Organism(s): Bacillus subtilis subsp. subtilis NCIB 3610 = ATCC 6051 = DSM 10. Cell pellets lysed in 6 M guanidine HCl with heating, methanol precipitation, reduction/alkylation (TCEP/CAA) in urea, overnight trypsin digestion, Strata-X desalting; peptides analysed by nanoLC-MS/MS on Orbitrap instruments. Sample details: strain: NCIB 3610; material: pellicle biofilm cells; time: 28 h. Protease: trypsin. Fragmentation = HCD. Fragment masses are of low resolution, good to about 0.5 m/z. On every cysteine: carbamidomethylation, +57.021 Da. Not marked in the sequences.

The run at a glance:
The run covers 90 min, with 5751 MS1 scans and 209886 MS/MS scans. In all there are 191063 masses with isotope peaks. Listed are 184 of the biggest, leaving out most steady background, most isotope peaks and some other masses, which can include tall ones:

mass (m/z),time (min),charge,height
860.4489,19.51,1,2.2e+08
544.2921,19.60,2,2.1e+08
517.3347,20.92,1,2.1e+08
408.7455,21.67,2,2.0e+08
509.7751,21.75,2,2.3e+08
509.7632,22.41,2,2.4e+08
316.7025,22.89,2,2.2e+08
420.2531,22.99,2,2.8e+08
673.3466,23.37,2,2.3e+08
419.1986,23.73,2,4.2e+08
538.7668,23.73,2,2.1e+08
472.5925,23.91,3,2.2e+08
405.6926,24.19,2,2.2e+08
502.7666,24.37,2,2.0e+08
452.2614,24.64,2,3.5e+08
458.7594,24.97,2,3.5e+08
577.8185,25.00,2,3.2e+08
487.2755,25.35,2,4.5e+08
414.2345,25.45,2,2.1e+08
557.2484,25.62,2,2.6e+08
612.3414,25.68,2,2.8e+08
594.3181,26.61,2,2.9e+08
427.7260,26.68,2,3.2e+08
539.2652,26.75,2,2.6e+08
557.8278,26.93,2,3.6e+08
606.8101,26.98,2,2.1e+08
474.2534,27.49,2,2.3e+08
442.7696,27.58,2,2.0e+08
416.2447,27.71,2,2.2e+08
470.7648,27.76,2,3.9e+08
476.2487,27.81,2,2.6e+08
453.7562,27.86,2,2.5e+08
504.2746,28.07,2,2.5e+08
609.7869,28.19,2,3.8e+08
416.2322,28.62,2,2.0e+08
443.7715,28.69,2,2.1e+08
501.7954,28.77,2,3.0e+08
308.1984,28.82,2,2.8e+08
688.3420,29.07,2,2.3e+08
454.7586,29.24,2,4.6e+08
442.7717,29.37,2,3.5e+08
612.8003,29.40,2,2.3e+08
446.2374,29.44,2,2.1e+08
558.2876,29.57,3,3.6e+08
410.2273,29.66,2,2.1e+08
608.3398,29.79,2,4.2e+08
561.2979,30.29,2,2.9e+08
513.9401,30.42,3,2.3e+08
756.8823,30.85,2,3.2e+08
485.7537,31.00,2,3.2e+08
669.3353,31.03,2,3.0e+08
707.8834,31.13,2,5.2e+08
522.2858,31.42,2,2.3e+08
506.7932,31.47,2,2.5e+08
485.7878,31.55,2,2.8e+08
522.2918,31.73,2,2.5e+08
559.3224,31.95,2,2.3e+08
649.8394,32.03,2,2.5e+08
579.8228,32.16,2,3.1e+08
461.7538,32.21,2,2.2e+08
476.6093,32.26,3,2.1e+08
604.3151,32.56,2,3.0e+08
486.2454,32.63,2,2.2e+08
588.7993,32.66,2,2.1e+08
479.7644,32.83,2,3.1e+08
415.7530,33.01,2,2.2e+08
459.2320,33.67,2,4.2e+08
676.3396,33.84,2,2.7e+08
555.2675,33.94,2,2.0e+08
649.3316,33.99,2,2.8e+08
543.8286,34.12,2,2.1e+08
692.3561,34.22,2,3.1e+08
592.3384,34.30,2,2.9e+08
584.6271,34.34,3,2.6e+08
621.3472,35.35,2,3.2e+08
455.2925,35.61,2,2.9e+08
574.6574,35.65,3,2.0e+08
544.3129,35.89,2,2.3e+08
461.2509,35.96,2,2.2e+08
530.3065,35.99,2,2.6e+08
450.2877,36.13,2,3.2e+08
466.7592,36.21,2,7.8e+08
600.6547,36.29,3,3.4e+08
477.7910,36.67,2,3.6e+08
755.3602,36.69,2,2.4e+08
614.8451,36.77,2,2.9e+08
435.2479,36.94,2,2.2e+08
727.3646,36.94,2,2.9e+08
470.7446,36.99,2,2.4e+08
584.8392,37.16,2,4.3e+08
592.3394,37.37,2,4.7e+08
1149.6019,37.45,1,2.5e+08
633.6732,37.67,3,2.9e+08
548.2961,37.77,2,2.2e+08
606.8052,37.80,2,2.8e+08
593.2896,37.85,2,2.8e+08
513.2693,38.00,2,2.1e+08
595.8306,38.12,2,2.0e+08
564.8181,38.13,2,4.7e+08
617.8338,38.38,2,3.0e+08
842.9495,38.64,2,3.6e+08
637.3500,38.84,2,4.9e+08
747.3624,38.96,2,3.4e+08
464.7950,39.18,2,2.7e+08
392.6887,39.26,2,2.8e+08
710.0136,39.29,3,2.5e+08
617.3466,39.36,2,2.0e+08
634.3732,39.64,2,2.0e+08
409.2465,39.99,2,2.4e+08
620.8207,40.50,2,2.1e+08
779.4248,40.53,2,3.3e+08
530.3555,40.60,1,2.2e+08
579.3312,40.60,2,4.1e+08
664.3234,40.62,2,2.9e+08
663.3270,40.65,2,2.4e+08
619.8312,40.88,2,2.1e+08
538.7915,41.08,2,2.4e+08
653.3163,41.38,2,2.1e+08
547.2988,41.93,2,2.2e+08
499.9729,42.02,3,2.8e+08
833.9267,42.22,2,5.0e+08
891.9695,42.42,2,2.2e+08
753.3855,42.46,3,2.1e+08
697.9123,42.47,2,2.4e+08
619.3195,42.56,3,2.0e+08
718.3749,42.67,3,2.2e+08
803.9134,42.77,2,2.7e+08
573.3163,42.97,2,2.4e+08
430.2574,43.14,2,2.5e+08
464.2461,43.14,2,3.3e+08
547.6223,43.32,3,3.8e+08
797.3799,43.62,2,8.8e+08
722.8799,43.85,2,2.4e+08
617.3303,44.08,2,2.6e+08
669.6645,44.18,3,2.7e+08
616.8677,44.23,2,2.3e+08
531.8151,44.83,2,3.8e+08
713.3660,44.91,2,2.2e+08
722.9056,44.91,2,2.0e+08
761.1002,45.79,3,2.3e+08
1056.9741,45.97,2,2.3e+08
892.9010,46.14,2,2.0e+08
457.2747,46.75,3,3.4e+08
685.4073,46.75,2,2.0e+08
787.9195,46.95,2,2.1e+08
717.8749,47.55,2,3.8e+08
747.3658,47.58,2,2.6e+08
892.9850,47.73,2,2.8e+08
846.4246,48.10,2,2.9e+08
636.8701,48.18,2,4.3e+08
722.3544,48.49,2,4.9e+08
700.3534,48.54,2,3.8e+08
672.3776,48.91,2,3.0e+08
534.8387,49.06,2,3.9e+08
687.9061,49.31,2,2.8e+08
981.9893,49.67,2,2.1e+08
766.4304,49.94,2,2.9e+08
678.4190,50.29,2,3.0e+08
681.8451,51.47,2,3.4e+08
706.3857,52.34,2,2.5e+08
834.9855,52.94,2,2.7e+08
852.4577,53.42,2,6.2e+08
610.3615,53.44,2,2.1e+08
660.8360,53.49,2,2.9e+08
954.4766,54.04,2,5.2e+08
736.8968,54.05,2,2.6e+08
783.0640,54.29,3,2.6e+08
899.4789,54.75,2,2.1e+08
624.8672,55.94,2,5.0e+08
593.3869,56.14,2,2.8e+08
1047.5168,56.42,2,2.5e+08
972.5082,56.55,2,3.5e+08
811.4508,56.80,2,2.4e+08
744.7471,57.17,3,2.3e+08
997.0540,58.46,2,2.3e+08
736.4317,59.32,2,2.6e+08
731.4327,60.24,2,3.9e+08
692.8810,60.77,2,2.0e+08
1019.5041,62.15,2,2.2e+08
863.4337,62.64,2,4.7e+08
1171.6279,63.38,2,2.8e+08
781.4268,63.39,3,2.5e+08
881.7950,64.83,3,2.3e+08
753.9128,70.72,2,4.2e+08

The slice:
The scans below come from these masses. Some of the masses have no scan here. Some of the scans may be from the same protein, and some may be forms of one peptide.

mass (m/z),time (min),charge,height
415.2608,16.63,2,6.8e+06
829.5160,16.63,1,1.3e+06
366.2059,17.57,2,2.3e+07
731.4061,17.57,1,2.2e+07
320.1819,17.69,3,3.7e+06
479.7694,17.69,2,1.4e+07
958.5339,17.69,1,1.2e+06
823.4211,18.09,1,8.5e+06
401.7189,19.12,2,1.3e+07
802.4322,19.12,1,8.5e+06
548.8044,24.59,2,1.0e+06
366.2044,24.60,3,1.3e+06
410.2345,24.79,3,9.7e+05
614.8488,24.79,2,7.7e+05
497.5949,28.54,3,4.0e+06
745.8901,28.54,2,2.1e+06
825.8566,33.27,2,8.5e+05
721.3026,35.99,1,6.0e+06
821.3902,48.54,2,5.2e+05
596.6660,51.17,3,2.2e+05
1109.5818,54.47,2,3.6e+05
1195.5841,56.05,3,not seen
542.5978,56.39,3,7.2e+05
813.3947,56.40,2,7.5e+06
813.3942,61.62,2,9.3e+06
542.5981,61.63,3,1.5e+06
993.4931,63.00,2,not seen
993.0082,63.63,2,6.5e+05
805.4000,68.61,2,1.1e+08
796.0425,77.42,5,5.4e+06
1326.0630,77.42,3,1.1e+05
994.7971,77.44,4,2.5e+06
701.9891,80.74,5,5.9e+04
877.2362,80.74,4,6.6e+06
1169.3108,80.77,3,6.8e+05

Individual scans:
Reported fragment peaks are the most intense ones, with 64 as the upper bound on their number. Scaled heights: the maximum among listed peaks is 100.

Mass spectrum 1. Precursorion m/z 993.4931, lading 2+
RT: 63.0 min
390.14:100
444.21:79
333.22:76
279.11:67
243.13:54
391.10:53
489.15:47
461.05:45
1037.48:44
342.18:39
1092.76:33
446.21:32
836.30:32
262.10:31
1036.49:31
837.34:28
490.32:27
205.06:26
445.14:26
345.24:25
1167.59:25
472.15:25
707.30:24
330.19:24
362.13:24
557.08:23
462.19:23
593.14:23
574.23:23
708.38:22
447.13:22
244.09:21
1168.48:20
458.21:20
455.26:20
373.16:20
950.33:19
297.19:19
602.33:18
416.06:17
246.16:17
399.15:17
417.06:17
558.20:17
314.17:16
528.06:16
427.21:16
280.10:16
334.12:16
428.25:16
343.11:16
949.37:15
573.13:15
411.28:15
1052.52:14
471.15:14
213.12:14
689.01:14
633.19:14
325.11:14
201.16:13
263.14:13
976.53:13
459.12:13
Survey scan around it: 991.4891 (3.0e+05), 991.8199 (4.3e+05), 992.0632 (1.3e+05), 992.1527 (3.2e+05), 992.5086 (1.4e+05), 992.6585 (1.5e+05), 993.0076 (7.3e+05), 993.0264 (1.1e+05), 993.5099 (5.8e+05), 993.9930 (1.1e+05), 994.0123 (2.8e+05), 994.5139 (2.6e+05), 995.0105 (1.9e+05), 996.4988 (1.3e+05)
Peptide call: FGGQVLDTMSIEN[Deamidated]FISVK
Probability correct: 0.85
Other candidates: none in contention
Interpreted peaks: 205.06 -> b2, 246.16 -> y2, 262.10 -> b3, 333.22 -> y3, 362.13 -> a4, 373.16 -> b4-NH3, 390.14 -> b4, 446.21 -> y4, 471.15 -> b5-H2O, 472.15 -> b5-NH3, 489.15 -> b5, 574.23 -> a6, 602.33 -> b6, 708.38 -> y6, 949.37 -> b9, 1036.49 -> b10, 1037.48 -> y9

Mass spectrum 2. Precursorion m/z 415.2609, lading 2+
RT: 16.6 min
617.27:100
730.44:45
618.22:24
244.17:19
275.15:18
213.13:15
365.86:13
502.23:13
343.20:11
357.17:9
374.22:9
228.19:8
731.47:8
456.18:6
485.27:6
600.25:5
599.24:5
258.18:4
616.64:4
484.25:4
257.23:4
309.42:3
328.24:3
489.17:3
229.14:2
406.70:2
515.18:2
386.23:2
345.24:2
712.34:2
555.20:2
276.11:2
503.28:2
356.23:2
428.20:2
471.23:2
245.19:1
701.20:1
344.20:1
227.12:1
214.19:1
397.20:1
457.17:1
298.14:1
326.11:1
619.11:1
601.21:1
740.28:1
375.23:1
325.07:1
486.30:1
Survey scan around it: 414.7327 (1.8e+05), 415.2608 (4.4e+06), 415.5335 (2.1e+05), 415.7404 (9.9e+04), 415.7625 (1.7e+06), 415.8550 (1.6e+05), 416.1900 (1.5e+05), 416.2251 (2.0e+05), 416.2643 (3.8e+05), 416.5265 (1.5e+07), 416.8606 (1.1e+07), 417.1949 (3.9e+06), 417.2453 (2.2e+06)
Peptide call: VIDQVKK
Probability correct: 0.99
Other candidates: none in contention
Interpreted peaks: 213.13 -> b2, 257.23 -> y2-H2O, 258.18 -> y2-NH3, 275.15 -> y2, 328.24 -> b3, 357.17 -> y3-NH3, 365.86 -> y6(2+), 374.22 -> y3, 375.23 -> y3 M+1, 456.18 -> b4, 457.17 -> b4 M+1, 484.25 -> y4-H2O, 485.27 -> y4-NH3, 486.30 -> y4-NH3 M+1, 502.23 -> y4, 503.28 -> y4 M+1, 599.24 -> y5-H2O, 600.25 -> y5-NH3, 601.21 -> y5-NH3 M+1, 617.27 -> y5, 618.22 -> y5 M+1, 730.44 -> y6, 731.47 -> y6 M+1

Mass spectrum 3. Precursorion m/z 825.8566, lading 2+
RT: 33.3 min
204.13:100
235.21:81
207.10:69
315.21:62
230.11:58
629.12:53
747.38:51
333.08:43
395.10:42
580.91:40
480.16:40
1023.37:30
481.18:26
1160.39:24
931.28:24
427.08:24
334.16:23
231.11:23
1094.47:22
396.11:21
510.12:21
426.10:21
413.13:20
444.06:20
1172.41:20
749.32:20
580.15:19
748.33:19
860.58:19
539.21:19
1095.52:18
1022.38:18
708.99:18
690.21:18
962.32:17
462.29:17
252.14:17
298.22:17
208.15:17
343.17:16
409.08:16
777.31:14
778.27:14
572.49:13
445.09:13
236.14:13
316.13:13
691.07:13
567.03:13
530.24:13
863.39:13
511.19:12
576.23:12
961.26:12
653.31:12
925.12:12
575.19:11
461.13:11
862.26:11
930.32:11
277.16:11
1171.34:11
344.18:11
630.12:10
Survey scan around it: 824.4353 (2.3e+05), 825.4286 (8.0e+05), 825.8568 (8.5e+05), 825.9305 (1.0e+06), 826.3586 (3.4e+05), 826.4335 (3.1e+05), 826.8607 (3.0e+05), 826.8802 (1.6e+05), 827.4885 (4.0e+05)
Peptide call: AYCPHCDGPLFEGK
Probability correct: 0.99
Other candidates: none in contention
Interpreted peaks: 204.13 -> y2, 207.10 -> a2, 235.21 -> b2, 333.08 -> y3, 395.10 -> b3, 462.29 -> y4-H2O, 480.16 -> y4, 576.23 -> y5-NH3, 629.12 -> b5, 630.12 -> b5 M+1, 690.21 -> y6, 708.99 -> y12(2+), 747.38 -> y7, 748.33 -> y7 M+1, 862.26 -> y8, 961.26 -> b8, 1022.38 -> y9, 1171.34 -> b10

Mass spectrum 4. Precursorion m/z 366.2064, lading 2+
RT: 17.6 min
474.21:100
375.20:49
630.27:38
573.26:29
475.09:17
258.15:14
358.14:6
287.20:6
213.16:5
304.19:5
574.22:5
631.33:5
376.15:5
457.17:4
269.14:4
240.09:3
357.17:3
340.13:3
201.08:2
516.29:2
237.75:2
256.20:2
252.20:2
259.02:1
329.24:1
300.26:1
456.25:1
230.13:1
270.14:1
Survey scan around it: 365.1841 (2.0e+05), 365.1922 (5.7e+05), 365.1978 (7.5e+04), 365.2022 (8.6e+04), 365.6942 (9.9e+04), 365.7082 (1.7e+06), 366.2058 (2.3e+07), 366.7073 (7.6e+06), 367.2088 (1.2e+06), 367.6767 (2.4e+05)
Peptide call: TGVVAER
Probability correct: 0.99
Other candidates: none in contention
Interpreted peaks: 230.13 -> a3, 240.09 -> b3-H2O, 258.15 -> b3, 304.19 -> y2, 340.13 -> b4-NH3, 358.14 -> y3-NH3, 375.20 -> y3, 376.15 -> y3 M+1, 457.17 -> y4-NH3, 474.21 -> y4, 475.09 -> y4 M+1, 573.26 -> y5, 574.22 -> y5 M+1, 630.27 -> y6, 631.33 -> y6 M+1

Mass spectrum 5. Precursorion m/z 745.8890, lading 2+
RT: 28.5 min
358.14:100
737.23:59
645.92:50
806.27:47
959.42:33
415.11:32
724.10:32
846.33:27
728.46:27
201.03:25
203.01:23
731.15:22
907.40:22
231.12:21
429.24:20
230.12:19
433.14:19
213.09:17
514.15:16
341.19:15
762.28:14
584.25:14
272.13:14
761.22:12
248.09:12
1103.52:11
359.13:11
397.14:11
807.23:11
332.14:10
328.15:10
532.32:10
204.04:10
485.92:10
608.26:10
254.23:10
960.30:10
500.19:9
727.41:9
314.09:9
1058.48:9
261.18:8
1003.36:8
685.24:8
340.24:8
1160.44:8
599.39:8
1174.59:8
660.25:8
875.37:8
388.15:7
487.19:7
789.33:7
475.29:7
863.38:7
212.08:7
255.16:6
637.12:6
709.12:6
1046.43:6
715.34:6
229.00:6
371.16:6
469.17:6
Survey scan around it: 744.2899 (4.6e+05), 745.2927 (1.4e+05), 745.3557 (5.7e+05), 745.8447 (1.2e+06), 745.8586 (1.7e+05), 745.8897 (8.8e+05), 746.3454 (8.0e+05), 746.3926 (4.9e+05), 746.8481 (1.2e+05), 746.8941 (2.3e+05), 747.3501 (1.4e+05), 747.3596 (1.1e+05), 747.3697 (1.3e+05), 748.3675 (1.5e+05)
Peptide call: AELNRTPSFSVNR
Probability correct: 0.99
Other candidates: none in contention
Interpreted peaks: 201.03 -> b2, 272.13 -> y2-NH3, 314.09 -> b3, 371.16 -> y3-NH3, 388.15 -> y3, 475.29 -> y4, 532.32 -> y9(2+), 584.25 -> b5, 645.92 -> y11(2+), 685.24 -> b6, 709.12 -> y6, 737.23 -> parent-H2O(2+), 789.33 -> y7-NH3, 806.27 -> y7, 807.23 -> y7 M+1, 907.40 -> y8, 1046.43 -> y9-NH3, 1103.52 -> b10, 1160.44 -> y10-NH3, 1174.59 -> a11

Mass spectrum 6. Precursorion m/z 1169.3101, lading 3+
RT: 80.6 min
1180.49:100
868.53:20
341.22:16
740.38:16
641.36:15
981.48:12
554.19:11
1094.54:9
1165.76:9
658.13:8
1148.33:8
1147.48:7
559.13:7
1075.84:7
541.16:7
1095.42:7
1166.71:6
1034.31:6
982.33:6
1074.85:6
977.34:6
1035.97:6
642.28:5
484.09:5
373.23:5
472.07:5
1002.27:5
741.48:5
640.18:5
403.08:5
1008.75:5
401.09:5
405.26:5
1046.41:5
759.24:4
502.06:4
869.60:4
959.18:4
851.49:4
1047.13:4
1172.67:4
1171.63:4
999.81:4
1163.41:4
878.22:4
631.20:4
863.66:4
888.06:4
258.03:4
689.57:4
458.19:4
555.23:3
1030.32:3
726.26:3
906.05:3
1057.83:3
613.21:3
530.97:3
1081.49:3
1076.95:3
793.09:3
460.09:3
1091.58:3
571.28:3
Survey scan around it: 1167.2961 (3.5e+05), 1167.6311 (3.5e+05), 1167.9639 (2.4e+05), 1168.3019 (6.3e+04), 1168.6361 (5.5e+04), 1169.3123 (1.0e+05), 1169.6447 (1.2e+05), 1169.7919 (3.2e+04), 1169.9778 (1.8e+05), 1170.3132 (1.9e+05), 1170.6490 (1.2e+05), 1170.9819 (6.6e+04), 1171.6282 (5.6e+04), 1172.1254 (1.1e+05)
Peptide call: VGEDTGVTFAGIPLGHEFTSLVLALLQVSGRPPK
Probability correct: 0.99
Other candidates: none in contention
Interpreted peaks: 258.03 -> a3, 341.22 -> y3, 401.09 -> b4, 484.09 -> b5-H2O, 502.06 -> b5, 541.16 -> b6-H2O, 554.19 -> y5, 555.23 -> y5 M+1, 559.13 -> b6, 641.36 -> y6, 642.28 -> y6 M+1, 658.13 -> b7, 740.38 -> y7, 741.48 -> y7 M+1, 759.24 -> b8, 868.53 -> y8, 869.60 -> y8 M+1, 977.34 -> b10, 981.48 -> y9, 982.33 -> y9 M+1, 1034.31 -> b11, 1094.54 -> y10, 1095.42 -> y10 M+1, 1147.48 -> b12, 1165.76 -> y11, 1166.71 -> y11 M+1, 1180.49 -> y22(2+)

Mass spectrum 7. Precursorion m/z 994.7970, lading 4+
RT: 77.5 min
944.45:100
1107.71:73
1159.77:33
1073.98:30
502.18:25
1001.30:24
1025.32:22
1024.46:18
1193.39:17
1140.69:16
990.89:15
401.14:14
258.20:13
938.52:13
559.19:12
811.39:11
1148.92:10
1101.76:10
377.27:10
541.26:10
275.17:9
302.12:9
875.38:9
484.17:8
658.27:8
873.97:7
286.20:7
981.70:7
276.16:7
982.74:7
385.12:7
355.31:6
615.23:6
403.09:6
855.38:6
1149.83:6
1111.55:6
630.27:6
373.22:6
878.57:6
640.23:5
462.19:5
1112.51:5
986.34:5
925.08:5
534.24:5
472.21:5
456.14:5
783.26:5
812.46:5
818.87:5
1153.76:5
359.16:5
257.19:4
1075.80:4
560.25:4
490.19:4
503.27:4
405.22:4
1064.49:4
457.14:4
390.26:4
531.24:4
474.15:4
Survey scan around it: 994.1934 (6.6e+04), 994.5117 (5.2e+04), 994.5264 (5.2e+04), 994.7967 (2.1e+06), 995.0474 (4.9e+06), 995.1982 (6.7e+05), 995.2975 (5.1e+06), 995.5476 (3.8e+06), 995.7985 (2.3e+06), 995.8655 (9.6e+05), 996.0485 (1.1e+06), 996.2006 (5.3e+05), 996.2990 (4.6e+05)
Relative to scan 6, this peptide measures about 470.25 Da heavier. Recurring here: that scan's b4, b5, b6 and b7. Moved by the same mass: that scan's y3 to 811.39 (y7 here), y6 to 1111.55 (y10 here).
Peptide call: VGEDTGVTFAGIPLGHEFTSLVLALLQVSGRPPKVDQK
Probability correct: 0.90
Other candidates: none in contention
Interpreted peaks: 257.19 -> y2-H2O, 258.20 -> a3 or y2-NH3, 275.17 -> y2, 286.20 -> b3, 390.26 -> y3, 401.14 -> b4, 472.21 -> y4-NH3, 474.15 -> a5, 484.17 -> b5-H2O, 502.18 -> b5, 503.27 -> b5 M+1, 531.24 -> a6, 541.26 -> b6-H2O, 559.19 -> b6, 560.25 -> b6 M+1, 630.27 -> a7, 640.23 -> b7-H2O, 658.27 -> b7, 811.39 -> y7, 812.46 -> y7 M+1, 1111.55 -> y10, 1112.51 -> y10 M+1, 1148.92 -> y21(2+)

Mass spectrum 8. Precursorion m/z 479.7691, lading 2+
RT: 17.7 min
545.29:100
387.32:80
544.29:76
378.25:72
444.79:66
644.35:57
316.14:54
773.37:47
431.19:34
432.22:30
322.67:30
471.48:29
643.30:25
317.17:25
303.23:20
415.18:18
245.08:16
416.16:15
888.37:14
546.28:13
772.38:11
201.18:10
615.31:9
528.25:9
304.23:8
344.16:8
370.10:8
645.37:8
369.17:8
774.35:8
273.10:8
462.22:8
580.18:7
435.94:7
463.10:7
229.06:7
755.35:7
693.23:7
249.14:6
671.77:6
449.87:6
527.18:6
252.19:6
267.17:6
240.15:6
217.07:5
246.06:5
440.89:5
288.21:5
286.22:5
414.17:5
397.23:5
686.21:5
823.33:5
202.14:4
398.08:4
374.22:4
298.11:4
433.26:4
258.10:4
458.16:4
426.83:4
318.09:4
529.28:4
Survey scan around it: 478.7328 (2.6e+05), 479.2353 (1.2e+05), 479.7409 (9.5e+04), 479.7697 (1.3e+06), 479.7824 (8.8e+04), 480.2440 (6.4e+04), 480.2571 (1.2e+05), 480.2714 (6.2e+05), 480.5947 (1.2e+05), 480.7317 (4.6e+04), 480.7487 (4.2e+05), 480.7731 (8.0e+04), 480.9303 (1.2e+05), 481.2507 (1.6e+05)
Peptide call: ADEVLQKR
Probability correct: 0.99
Other candidates: none in contention
Interpreted peaks: 286.22 -> y2-NH3, 298.11 -> b3-H2O, 303.23 -> y2, 316.14 -> b3, 322.67 -> y5(2+), 397.23 -> b4-H2O, 414.17 -> y3-NH3, 415.18 -> b4, 431.19 -> y3, 471.48 -> parent-NH3(2+), 528.25 -> b5, 529.28 -> b5 M+1, 544.29 -> y4, 643.30 -> y5, 772.38 -> y6

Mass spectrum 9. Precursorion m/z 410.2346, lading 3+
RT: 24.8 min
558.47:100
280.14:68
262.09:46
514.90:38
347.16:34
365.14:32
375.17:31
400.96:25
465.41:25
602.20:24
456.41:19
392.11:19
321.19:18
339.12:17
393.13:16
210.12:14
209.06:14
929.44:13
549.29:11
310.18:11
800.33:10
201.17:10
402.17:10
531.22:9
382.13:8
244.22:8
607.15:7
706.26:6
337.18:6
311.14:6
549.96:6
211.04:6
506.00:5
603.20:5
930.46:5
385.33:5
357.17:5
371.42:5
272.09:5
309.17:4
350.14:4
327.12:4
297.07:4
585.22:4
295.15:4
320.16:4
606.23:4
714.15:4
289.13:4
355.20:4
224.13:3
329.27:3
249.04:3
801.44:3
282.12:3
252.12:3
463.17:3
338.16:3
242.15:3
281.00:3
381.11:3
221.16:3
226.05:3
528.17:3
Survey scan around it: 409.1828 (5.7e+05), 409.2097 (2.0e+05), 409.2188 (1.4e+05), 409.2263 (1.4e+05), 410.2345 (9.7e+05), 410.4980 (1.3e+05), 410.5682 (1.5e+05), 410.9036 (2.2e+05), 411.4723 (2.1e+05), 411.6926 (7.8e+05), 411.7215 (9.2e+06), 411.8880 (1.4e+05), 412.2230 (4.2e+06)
Peptide call: ISVEK[Butyryl]AELNR
Probability correct: 0.90
Other candidates: none in contention
Interpreted peaks: 201.17 -> b2, 282.12 -> b3-H2O, 289.13 -> y2, 392.11 -> y6-NH3(2+) or y6-H2O(2+), 400.96 -> y6(2+), 402.17 -> y3, 456.41 -> y7-H2O(2+), 465.41 -> y7(2+), 514.90 -> y8(2+), 531.22 -> y4, 549.29 -> y9-H2O(2+), 558.47 -> y9(2+), 602.20 -> y5, 603.20 -> y5 M+1, 800.33 -> y6, 801.44 -> y6 M+1, 929.44 -> y7, 930.46 -> y7 M+1

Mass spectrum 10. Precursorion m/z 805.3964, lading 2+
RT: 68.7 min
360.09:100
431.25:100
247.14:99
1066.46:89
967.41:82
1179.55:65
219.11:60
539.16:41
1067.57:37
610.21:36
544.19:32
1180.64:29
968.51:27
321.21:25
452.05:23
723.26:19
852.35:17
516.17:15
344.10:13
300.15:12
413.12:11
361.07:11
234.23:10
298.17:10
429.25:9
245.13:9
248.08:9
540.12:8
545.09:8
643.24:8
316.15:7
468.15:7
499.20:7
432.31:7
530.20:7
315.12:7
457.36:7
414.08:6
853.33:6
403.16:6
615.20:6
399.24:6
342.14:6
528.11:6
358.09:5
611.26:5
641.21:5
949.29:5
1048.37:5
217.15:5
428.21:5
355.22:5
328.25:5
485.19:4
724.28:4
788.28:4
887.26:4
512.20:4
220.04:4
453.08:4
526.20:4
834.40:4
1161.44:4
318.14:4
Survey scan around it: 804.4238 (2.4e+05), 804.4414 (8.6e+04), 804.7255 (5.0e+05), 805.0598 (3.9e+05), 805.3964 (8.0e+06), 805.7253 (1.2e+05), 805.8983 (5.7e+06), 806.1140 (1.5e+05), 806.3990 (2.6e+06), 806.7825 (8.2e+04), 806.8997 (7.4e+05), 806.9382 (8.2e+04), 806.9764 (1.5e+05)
Peptide call: DMLALVDELASMSSK
Probability correct: 0.99
Other candidates: none in contention
Interpreted peaks: 217.15 -> y2-NH3, 219.11 -> a2, 234.23 -> y2, 247.14 -> b2, 321.21 -> y3, 342.14 -> b3-H2O, 360.09 -> b3, 361.07 -> b3 M+1, 403.16 -> a4, 413.12 -> b4-H2O, 431.25 -> b4, 432.31 -> b4 M+1, 452.05 -> y4, 453.08 -> y4 M+1, 516.17 -> a5, 526.20 -> b5-H2O, 539.16 -> y5, 540.12 -> y5 M+1, 544.19 -> b5, 545.09 -> b5 M+1, 610.21 -> y6, 611.26 -> y6 M+1, 643.24 -> b6, 723.26 -> y7, 724.28 -> y7 M+1, 834.40 -> y8-H2O, 852.35 -> y8, 853.33 -> y8 M+1, 887.26 -> b8, 949.29 -> y9-H2O, 967.41 -> y9, 968.51 -> y9 M+1, 1048.37 -> y10-H2O, 1066.46 -> y10, 1067.57 -> y10 M+1, 1161.44 -> y11-H2O, 1179.55 -> y11, 1180.64 -> y11 M+1

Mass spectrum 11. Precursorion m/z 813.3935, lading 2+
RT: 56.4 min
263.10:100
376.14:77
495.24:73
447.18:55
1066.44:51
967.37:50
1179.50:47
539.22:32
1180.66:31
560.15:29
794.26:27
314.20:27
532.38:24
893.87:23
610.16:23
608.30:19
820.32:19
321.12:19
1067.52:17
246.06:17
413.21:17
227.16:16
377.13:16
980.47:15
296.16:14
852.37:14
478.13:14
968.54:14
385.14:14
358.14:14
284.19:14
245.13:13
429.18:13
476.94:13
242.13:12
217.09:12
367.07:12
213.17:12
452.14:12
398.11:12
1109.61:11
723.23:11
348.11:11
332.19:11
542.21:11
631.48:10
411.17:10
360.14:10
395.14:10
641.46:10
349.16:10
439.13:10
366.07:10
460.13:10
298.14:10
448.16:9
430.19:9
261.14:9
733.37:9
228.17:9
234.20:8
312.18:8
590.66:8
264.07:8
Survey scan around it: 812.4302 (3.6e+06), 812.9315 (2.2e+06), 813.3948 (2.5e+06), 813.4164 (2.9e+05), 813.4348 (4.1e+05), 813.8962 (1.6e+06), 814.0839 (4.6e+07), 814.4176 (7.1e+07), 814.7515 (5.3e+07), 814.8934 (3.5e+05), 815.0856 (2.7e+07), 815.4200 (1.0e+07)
Compared with scan 10, the neutral mass is about 15.99 Da heavier. Shared peaks include that scan's y4, y5, y6, y7, y8, y9, y10 and y11. Moved by the same mass: that scan's b2 to 263.10, b3 to 376.14, b4 to 447.18, b5 to 560.15.
Peptide call: DM[Oxidation]LALVDELASMSSK
Probability correct: 0.99
Other candidates: none in contention
Interpreted peaks: 217.09 -> y2-NH3, 234.20 -> y2, 263.10 -> b2, 321.12 -> y3, 348.11 -> a3, 358.14 -> b3-H2O, 376.14 -> b3, 377.13 -> b3 M+1, 429.18 -> b4-H2O, 447.18 -> b4, 448.16 -> b4 M+1, 452.14 -> y4, 539.22 -> y5, 542.21 -> b5-H2O, 560.15 -> b5, 590.66 -> y11(2+), 610.16 -> y6, 723.23 -> y7, 852.37 -> y8, 967.37 -> y9, 968.54 -> y9 M+1, 1066.44 -> y10, 1067.52 -> y10 M+1, 1179.50 -> y11, 1180.66 -> y11 M+1

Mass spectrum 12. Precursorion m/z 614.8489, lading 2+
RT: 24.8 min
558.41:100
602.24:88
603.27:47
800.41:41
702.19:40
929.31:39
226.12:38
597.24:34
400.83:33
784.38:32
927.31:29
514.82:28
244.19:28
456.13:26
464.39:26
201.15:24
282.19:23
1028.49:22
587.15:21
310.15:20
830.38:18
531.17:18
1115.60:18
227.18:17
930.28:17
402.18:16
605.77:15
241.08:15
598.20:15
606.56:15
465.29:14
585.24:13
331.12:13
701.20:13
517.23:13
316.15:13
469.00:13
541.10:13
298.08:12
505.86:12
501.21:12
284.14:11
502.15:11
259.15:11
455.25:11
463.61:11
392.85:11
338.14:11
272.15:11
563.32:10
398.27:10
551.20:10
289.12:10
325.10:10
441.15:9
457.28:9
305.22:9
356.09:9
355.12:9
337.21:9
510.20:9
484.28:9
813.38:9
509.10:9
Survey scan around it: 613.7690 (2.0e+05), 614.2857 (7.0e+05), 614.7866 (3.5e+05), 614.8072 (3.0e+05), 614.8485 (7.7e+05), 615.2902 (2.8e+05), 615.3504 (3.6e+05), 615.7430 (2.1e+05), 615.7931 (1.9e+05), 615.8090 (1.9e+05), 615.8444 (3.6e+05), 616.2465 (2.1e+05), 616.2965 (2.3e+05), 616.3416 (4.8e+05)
The same neutral mass as scan 9, at another charge and at about the same time. Recurring here: scan 9's y3, y4, y5, y6, y6(2+), y7, y8(2+) and y9(2+).
Peptide call: ISVEK[Butyryl]AELNR
Probability correct: 0.90
Other candidates: none in contention
Interpreted peaks: 201.15 -> b2, 272.15 -> a3, 282.19 -> b3-H2O, 289.12 -> y2, 400.83 -> y6(2+), 402.18 -> y3, 514.82 -> y8(2+), 531.17 -> y4, 558.41 -> y9(2+), 585.24 -> y5-NH3, 602.24 -> y5, 605.77 -> parent-H2O(2+), 800.41 -> y6, 929.31 -> y7, 930.28 -> y7 M+1, 1028.49 -> y8, 1115.60 -> y9

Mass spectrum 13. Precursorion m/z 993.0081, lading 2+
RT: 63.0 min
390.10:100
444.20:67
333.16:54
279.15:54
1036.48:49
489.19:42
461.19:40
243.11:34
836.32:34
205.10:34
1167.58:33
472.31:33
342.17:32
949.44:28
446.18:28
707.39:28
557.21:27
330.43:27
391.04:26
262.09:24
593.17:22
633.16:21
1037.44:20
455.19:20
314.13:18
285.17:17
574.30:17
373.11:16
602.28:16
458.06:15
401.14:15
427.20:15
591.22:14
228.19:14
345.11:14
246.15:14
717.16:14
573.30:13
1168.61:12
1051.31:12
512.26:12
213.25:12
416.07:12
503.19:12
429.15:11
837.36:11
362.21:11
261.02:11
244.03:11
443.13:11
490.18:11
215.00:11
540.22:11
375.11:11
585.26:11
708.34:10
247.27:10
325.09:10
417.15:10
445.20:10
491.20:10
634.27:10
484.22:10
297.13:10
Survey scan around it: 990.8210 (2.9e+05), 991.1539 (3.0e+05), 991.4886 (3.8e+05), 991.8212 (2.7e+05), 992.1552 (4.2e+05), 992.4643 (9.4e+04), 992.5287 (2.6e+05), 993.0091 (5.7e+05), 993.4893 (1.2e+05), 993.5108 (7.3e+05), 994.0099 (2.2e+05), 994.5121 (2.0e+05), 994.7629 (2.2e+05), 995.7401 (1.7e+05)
Against scan 1, the neutral mass is about 0.97 Da lighter. Recurring here: that scan's b2, b3, b4, b5, b6, y2, y3 and y4.
Peptide call: FGGQVLDTMSIENFISVK
Probability correct: 0.99
Other candidates: none in contention
Interpreted peaks: 205.10 -> b2, 228.19 -> y2-H2O, 246.15 -> y2, 262.09 -> b3, 333.16 -> y3, 362.21 -> a4, 373.11 -> b4-NH3, 390.10 -> b4, 391.04 -> b4 M+1, 446.18 -> y4, 461.19 -> a5, 489.19 -> b5, 490.18 -> b5 M+1, 574.30 -> a6, 585.26 -> b6-NH3, 593.17 -> y5, 602.28 -> b6, 707.39 -> y6, 708.34 -> y6 M+1, 717.16 -> b7, 836.32 -> y7, 837.36 -> y7 M+1, 949.44 -> y8 or b9, 1036.48 -> y9, 1037.44 -> y9 M+1, 1167.58 -> y10, 1168.61 -> y10 M+1

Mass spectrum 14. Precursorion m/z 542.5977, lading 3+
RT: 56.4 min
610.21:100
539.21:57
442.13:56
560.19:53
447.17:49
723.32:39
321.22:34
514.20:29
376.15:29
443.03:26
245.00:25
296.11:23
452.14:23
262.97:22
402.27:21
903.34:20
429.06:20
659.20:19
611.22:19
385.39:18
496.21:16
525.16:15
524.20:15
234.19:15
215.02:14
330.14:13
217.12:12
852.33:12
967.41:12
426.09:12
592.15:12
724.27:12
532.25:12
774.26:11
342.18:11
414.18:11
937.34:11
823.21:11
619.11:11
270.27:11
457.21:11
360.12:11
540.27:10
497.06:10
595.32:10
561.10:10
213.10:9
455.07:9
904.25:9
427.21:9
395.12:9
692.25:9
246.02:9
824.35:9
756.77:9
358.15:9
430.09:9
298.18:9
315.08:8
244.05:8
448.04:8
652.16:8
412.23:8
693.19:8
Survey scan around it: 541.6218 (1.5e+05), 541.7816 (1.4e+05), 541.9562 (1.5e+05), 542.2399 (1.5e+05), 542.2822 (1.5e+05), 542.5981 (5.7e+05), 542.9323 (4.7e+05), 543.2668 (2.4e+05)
The same neutral mass as scan 11, at another charge and at about the same time. Shared peaks include that scan's y2, y3, y4, y5, y6, y7, y8 and y9.
Peptide call: DM[Oxidation]LALVDELASMSSK
Probability correct: 0.99
Other candidates: none in contention
Interpreted peaks: 234.19 -> y2, 245.00 -> b2-H2O, 262.97 -> b2, 270.27 -> y5(2+), 321.22 -> y3, 376.15 -> b3, 447.17 -> b4, 448.04 -> b4 M+1, 452.14 -> y4, 532.25 -> a5, 539.21 -> y5, 540.27 -> y5 M+1, 560.19 -> b5, 561.10 -> b5 M+1, 610.21 -> y6, 611.22 -> y6 M+1, 659.20 -> b6, 723.32 -> y7, 724.27 -> y7 M+1, 774.26 -> b7, 852.33 -> y8, 903.34 -> b8, 904.25 -> b8 M+1, 967.41 -> y9

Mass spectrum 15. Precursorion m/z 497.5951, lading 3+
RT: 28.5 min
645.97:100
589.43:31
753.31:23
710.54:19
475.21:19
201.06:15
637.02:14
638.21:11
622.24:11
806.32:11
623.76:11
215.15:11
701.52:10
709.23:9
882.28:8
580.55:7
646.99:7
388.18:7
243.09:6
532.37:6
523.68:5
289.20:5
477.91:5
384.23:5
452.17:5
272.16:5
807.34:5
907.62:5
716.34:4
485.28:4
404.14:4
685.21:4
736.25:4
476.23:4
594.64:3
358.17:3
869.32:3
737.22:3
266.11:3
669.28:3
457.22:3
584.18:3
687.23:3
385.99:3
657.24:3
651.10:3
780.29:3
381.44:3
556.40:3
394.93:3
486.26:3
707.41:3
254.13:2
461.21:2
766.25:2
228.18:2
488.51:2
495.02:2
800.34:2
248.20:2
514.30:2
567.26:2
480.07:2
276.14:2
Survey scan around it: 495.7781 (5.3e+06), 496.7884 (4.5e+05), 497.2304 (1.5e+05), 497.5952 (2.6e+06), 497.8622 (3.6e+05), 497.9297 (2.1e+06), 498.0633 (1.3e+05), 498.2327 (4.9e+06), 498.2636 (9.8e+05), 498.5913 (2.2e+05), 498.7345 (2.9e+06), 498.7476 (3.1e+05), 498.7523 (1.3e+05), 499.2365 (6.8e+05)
The same neutral mass as scan 5, in a different charge state and at about the same time. The peaks in common include scan 5's b2, b5, y3, y4, y6, y7, y9(2+) and y11(2+).
Peptide call: AELNRTPSFSVNR
Probability correct: 0.99
Other candidates: none in contention
Interpreted peaks: 201.06 -> b2, 289.20 -> y2, 388.18 -> y3, 457.22 -> y4-H2O, 475.21 -> y4, 476.23 -> y4 M+1, 532.37 -> y9(2+), 567.26 -> b5-NH3, 584.18 -> b5, 589.43 -> y10(2+), 622.24 -> y5, 637.02 -> y11-H2O(2+), 645.97 -> y11(2+), 701.52 -> y12-H2O(2+), 709.23 -> y6, 710.54 -> y12(2+), 806.32 -> y7, 807.34 -> y7 M+1, 869.32 -> b8

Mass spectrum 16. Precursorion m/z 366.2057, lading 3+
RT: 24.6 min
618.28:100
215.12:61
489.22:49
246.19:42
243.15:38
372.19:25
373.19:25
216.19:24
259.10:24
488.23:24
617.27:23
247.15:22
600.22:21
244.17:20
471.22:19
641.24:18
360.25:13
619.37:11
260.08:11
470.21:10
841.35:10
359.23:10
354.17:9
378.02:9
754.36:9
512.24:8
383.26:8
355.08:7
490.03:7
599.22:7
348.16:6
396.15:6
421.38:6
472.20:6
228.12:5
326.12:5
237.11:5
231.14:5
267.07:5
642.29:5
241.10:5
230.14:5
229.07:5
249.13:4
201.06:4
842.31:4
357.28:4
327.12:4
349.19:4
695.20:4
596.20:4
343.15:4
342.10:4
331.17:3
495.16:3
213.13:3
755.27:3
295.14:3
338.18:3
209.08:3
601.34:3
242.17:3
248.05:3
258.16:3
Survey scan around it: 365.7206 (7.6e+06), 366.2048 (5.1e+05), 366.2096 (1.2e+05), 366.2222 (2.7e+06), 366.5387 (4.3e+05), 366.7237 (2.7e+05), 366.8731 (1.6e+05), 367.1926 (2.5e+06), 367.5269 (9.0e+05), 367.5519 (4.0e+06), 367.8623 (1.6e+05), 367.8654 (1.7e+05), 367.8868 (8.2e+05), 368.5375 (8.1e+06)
Peptide call: LAASLEEHVK
Probability correct: 0.90
Other candidates: none in contention
Interpreted peaks: 246.19 -> y2, 343.15 -> b4, 360.25 -> parent-H2O(3+), 378.02 -> y6(2+), 383.26 -> y3, 421.38 -> y7(2+), 512.24 -> y4, 641.24 -> y5, 642.29 -> y5 M+1, 754.36 -> y6, 755.27 -> y6 M+1, 841.35 -> y7, 842.31 -> y7 M+1

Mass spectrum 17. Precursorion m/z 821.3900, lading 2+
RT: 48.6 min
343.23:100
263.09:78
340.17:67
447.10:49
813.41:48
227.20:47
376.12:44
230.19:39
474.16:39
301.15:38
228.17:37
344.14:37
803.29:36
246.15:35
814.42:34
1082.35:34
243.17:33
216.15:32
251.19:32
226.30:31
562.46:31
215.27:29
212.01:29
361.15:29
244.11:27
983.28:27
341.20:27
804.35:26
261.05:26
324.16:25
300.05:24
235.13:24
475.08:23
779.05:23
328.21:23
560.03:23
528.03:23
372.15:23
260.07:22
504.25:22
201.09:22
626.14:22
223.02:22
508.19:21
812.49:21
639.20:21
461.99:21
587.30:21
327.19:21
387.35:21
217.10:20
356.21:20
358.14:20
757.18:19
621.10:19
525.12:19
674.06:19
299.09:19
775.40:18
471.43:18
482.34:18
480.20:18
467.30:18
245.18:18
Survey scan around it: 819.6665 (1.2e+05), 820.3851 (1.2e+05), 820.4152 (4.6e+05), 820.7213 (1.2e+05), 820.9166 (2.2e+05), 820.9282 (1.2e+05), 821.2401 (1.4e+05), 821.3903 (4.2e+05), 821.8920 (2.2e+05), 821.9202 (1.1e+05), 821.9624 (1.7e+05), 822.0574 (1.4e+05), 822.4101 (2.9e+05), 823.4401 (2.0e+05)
Relative to scan 11, this peptide measures about 15.99 Da heavier. Recurring here: that scan's b2, b3, b4 and b5. Moved by the same mass: scan 11's y6 to 626.14, y9 to 983.28, y10 to 1082.35.
Peptide call: DM[Oxidation]LALVDELASM[Oxidation]SSK
Probability correct: 0.90
Other candidates: none in contention
Interpreted peaks: 235.13 -> a2, 263.09 -> b2, 358.14 -> b3-H2O, 376.12 -> b3, 447.10 -> b4, 560.03 -> b5, 626.14 -> y6, 812.49 -> parent-H2O(2+), 983.28 -> y9, 1082.35 -> y10

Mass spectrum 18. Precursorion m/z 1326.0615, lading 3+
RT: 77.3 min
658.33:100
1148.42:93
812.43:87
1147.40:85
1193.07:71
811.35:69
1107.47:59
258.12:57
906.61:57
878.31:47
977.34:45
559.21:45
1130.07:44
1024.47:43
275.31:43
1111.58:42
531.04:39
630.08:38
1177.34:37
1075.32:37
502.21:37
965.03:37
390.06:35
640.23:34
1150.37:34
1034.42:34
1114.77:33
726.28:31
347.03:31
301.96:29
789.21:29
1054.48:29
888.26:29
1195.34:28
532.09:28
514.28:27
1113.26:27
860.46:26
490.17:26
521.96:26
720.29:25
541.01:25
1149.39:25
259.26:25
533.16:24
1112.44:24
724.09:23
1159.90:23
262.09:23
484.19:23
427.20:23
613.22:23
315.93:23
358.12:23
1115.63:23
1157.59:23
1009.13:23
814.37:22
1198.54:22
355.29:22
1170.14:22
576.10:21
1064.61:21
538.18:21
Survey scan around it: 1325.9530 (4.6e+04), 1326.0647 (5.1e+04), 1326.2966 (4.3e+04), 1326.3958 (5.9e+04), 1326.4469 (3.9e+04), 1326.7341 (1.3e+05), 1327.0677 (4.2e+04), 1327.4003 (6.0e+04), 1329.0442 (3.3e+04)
Same neutral mass as scan 7, at another charge and at about the same time. Shared peaks include scan 7's b5, b6, b7, y2, y3, y7, y10 and y21(2+).
Peptide call: VGEDTGVTFAGIPLGHEFTSLVLALLQVSGRPPKVDQK
Probability correct: 0.99
Other candidates: none in contention
Interpreted peaks: 258.12 -> a3, 275.31 -> y2, 390.06 -> y3, 484.19 -> b5-H2O or y8(2+), 502.21 -> b5, 559.21 -> b6, 640.23 -> b7-H2O, 658.33 -> b7, 811.35 -> y7, 965.03 -> b19(2+), 977.34 -> b10, 1024.47 -> y9, 1034.42 -> b11, 1075.32 -> y20(2+), 1111.58 -> y10, 1112.44 -> y10 M+1, 1114.77 -> b22(2+), 1147.40 -> b12, 1148.42 -> y21(2+)

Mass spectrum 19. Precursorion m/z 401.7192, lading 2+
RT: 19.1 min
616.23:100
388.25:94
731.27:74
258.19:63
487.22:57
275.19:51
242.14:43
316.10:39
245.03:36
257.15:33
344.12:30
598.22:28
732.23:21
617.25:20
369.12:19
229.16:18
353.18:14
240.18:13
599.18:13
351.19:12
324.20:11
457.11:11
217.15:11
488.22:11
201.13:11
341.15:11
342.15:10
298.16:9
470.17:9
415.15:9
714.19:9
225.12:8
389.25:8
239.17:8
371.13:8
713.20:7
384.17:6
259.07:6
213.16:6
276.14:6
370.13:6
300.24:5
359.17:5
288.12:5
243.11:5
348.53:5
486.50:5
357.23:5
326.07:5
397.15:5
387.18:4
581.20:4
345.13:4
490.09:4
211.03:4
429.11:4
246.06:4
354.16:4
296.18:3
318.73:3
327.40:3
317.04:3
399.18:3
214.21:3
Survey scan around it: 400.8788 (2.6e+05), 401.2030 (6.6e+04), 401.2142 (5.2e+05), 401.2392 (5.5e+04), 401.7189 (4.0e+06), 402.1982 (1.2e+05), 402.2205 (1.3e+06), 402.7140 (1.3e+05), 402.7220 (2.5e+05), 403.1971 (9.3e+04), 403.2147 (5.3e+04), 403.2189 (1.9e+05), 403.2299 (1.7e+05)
Relative to scan 8, this peptide measures about 156.10 Da lighter. The peaks in common include that scan's b3 and b4. Shifted by that mass: scan 8's y3 to 275.19 (y2 here), y4 to 388.25 (y3 here), y5 to 487.22 (y4 here), y6 to 616.23 (y5 here).
Peptide call: ADEVLQK
Probability correct: 0.90
Other candidates: none in contention
Interpreted peaks: 257.15 -> y2-H2O, 275.19 -> y2, 288.12 -> a3, 298.16 -> b3-H2O, 316.10 -> b3, 371.13 -> y3-NH3, 388.25 -> y3, 389.25 -> y3 M+1, 397.15 -> b4-H2O, 415.15 -> b4, 470.17 -> y4-NH3, 487.22 -> y4, 488.22 -> y4 M+1, 598.22 -> y5-H2O, 599.18 -> y5-H2O M+1, 616.23 -> y5, 617.25 -> y5 M+1, 731.27 -> y6, 732.23 -> y6 M+1

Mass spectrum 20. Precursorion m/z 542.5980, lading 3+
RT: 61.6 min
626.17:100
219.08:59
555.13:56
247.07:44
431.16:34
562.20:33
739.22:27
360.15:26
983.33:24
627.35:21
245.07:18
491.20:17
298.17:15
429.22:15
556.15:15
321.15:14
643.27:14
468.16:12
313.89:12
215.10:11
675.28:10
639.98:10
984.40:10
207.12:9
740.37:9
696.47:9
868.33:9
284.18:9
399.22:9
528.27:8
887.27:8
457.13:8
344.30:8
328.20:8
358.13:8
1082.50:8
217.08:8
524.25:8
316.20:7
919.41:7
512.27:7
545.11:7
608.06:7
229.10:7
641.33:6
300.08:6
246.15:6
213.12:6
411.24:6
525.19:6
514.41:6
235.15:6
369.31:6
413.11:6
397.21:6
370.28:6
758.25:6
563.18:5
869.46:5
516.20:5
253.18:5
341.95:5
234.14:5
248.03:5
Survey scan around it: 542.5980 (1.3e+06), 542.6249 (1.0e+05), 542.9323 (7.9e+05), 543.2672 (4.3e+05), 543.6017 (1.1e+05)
Compared with scan 17, this peptide measures about 15.99 Da lighter. The peaks in common include scan 17's y6, y9 and y10. Shifted by that mass: that scan's b2 to 247.07, b3 to 360.15, b4 to 431.16.
Peptide call: DMLALVDELASM[Oxidation]SSK
Probability correct: 0.99
Other candidates: none in contention
Interpreted peaks: 217.08 -> y2-NH3, 219.08 -> a2, 229.10 -> b2-H2O, 234.14 -> y2, 247.07 -> b2, 321.15 -> y3, 360.15 -> b3, 413.11 -> b4-H2O, 431.16 -> b4, 468.16 -> y4, 516.20 -> a5, 555.13 -> y5, 556.15 -> y5 M+1, 626.17 -> y6, 627.35 -> y6 M+1, 643.27 -> b6, 739.22 -> y7, 758.25 -> b7, 868.33 -> y8, 869.46 -> y8 M+1, 887.27 -> b8, 983.33 -> y9, 984.40 -> y9 M+1, 1082.50 -> y10

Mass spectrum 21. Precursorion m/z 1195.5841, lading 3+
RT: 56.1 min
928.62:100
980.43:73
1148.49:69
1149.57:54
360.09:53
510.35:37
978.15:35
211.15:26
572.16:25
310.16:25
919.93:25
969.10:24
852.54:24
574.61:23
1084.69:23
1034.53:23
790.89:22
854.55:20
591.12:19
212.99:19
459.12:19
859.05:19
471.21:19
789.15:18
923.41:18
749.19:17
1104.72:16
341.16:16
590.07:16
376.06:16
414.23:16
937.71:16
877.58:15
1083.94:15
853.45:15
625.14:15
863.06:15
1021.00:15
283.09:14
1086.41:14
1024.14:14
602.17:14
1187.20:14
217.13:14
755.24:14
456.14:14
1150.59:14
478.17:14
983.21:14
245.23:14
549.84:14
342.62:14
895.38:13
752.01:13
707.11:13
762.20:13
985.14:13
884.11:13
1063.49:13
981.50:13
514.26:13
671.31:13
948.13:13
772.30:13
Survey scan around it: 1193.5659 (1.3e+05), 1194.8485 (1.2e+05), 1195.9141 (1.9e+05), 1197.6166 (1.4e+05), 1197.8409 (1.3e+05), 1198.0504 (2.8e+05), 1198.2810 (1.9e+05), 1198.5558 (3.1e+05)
Peptide call: no peptide assigned

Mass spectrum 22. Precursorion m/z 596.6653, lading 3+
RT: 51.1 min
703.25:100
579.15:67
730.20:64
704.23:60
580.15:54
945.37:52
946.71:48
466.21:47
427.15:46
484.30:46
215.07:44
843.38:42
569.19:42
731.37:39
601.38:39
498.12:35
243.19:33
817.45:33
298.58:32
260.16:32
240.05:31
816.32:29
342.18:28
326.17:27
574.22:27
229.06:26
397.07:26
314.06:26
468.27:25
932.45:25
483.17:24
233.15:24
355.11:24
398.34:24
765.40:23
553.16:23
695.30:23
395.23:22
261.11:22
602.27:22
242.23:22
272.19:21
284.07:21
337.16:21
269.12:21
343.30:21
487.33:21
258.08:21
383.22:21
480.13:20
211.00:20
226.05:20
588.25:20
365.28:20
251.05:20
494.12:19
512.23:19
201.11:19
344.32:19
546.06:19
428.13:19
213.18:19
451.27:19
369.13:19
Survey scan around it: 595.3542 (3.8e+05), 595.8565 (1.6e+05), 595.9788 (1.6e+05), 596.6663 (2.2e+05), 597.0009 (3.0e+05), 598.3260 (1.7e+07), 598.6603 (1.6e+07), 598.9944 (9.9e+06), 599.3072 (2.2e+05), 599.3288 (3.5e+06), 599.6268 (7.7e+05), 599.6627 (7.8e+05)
Peptide call: K[Butyryl]DLFELELENGAVLK
Probability correct: 0.85
Other candidates: none in contention
Interpreted peaks: 260.16 -> y2, 314.06 -> b2, 342.18 -> y3-NH3, 427.15 -> b3, 574.22 -> b4, 601.38 -> y6, 703.25 -> b5, 704.23 -> b5 M+1, 730.20 -> y7, 731.37 -> y7 M+1, 816.32 -> b6, 843.38 -> y8, 945.37 -> b7

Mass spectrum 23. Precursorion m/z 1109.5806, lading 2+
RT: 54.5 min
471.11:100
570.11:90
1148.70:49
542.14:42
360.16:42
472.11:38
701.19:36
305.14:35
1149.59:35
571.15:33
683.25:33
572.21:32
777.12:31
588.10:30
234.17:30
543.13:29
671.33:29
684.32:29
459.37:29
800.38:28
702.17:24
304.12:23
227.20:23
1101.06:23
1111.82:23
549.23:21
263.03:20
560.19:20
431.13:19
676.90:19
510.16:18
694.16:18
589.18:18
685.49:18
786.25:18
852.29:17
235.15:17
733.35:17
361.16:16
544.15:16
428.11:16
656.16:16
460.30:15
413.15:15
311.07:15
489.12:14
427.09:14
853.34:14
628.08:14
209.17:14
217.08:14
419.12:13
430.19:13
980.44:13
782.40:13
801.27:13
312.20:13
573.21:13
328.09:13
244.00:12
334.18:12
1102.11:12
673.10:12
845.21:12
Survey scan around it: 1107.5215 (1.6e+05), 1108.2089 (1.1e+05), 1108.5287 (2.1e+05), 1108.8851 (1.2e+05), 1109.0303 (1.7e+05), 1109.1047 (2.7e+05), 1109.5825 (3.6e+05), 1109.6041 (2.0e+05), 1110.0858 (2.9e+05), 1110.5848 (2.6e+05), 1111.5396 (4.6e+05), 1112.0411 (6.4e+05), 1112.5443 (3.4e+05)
Peptide call: EPFDVLVVGGGPAGASAAIYTAR
Probability correct: 0.90
Other candidates: none in contention
Interpreted peaks: 209.17 -> b2-H2O, 227.20 -> b2, 471.11 -> b4-H2O, 472.11 -> b4-H2O M+1, 489.12 -> b4, 510.16 -> y4, 560.19 -> a5, 570.11 -> b5-H2O, 571.15 -> b5-H2O M+1, 588.10 -> b5, 683.25 -> b6-H2O, 694.16 -> y6, 701.19 -> b6, 782.40 -> b7-H2O, 800.38 -> b7, 801.27 -> b7 M+1, 852.29 -> y8, 980.44 -> y10, 1148.70 -> y12, 1149.59 -> y12 M+1

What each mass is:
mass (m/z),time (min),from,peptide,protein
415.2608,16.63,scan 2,VIDQVKK,ahpF
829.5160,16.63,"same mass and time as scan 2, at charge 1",VIDQVKK,ahpF
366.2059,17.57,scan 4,TGVVAER,ahpF
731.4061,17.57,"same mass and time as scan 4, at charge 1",TGVVAER,ahpF
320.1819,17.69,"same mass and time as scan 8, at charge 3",ADEVLQKR,ahpF
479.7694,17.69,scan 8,ADEVLQKR,ahpF
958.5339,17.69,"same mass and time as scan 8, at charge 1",ADEVLQKR,ahpF
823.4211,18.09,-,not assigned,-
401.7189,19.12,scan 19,ADEVLQK,ahpF
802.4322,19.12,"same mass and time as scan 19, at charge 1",ADEVLQK,ahpF
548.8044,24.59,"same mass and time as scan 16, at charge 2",LAASLEEHVK,ahpF
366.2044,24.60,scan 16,LAASLEEHVK,ahpF
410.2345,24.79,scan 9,ISVEK[Butyryl]AELNR,ahpF
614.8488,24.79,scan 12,ISVEK[Butyryl]AELNR,ahpF
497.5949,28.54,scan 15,AELNRTPSFSVNR,ahpF
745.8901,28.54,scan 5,AELNRTPSFSVNR,ahpF
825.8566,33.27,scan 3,AYCPHCDGPLFEGK,ahpF
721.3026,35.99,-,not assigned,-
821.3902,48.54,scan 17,DM[Oxidation]LALVDELASM[Oxidation]SSK,ahpF
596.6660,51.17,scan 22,K[Butyryl]DLFELELENGAVLK,ahpF
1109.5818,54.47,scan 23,EPFDVLVVGGGPAGASAAIYTAR,ahpF
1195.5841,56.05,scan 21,not assigned,-
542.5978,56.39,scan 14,DM[Oxidation]LALVDELASMSSK,ahpF
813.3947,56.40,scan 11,DM[Oxidation]LALVDELASMSSK,ahpF
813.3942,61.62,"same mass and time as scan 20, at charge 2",DMLALVDELASM[Oxidation]SSK,ahpF
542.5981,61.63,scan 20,DMLALVDELASM[Oxidation]SSK,ahpF
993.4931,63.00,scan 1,FGGQVLDTMSIEN[Deamidated]FISVK,ahpF
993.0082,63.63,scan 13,FGGQVLDTMSIENFISVK,ahpF
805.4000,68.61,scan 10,DMLALVDELASMSSK,ahpF
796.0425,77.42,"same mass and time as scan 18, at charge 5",VGEDTGVTFAGIPLGHEFTSLVLALLQVSGRPPKVDQK,ahpF
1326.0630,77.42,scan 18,VGEDTGVTFAGIPLGHEFTSLVLALLQVSGRPPKVDQK,ahpF
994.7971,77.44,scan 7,VGEDTGVTFAGIPLGHEFTSLVLALLQVSGRPPKVDQK,ahpF
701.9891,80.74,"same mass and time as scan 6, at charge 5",VGEDTGVTFAGIPLGHEFTSLVLALLQVSGRPPK,ahpF
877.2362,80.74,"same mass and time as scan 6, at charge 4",VGEDTGVTFAGIPLGHEFTSLVLALLQVSGRPPK,ahpF
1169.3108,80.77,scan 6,VGEDTGVTFAGIPLGHEFTSLVLALLQVSGRPPK,ahpF

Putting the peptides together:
- Scans 1, 2, 3, 4, 5, 6, 7, 8, 9, 10, 11, 12, 13, 14, 15, 16, 17, 18, 19, 20, 22 and 23: 14 peptides of NADH dehydrogenase (ahpF, P42974). These scans cover residues 36-113, 207-229, 234-258, 265-274, 292-306, 335-348 and 384-391 of its 509 residues.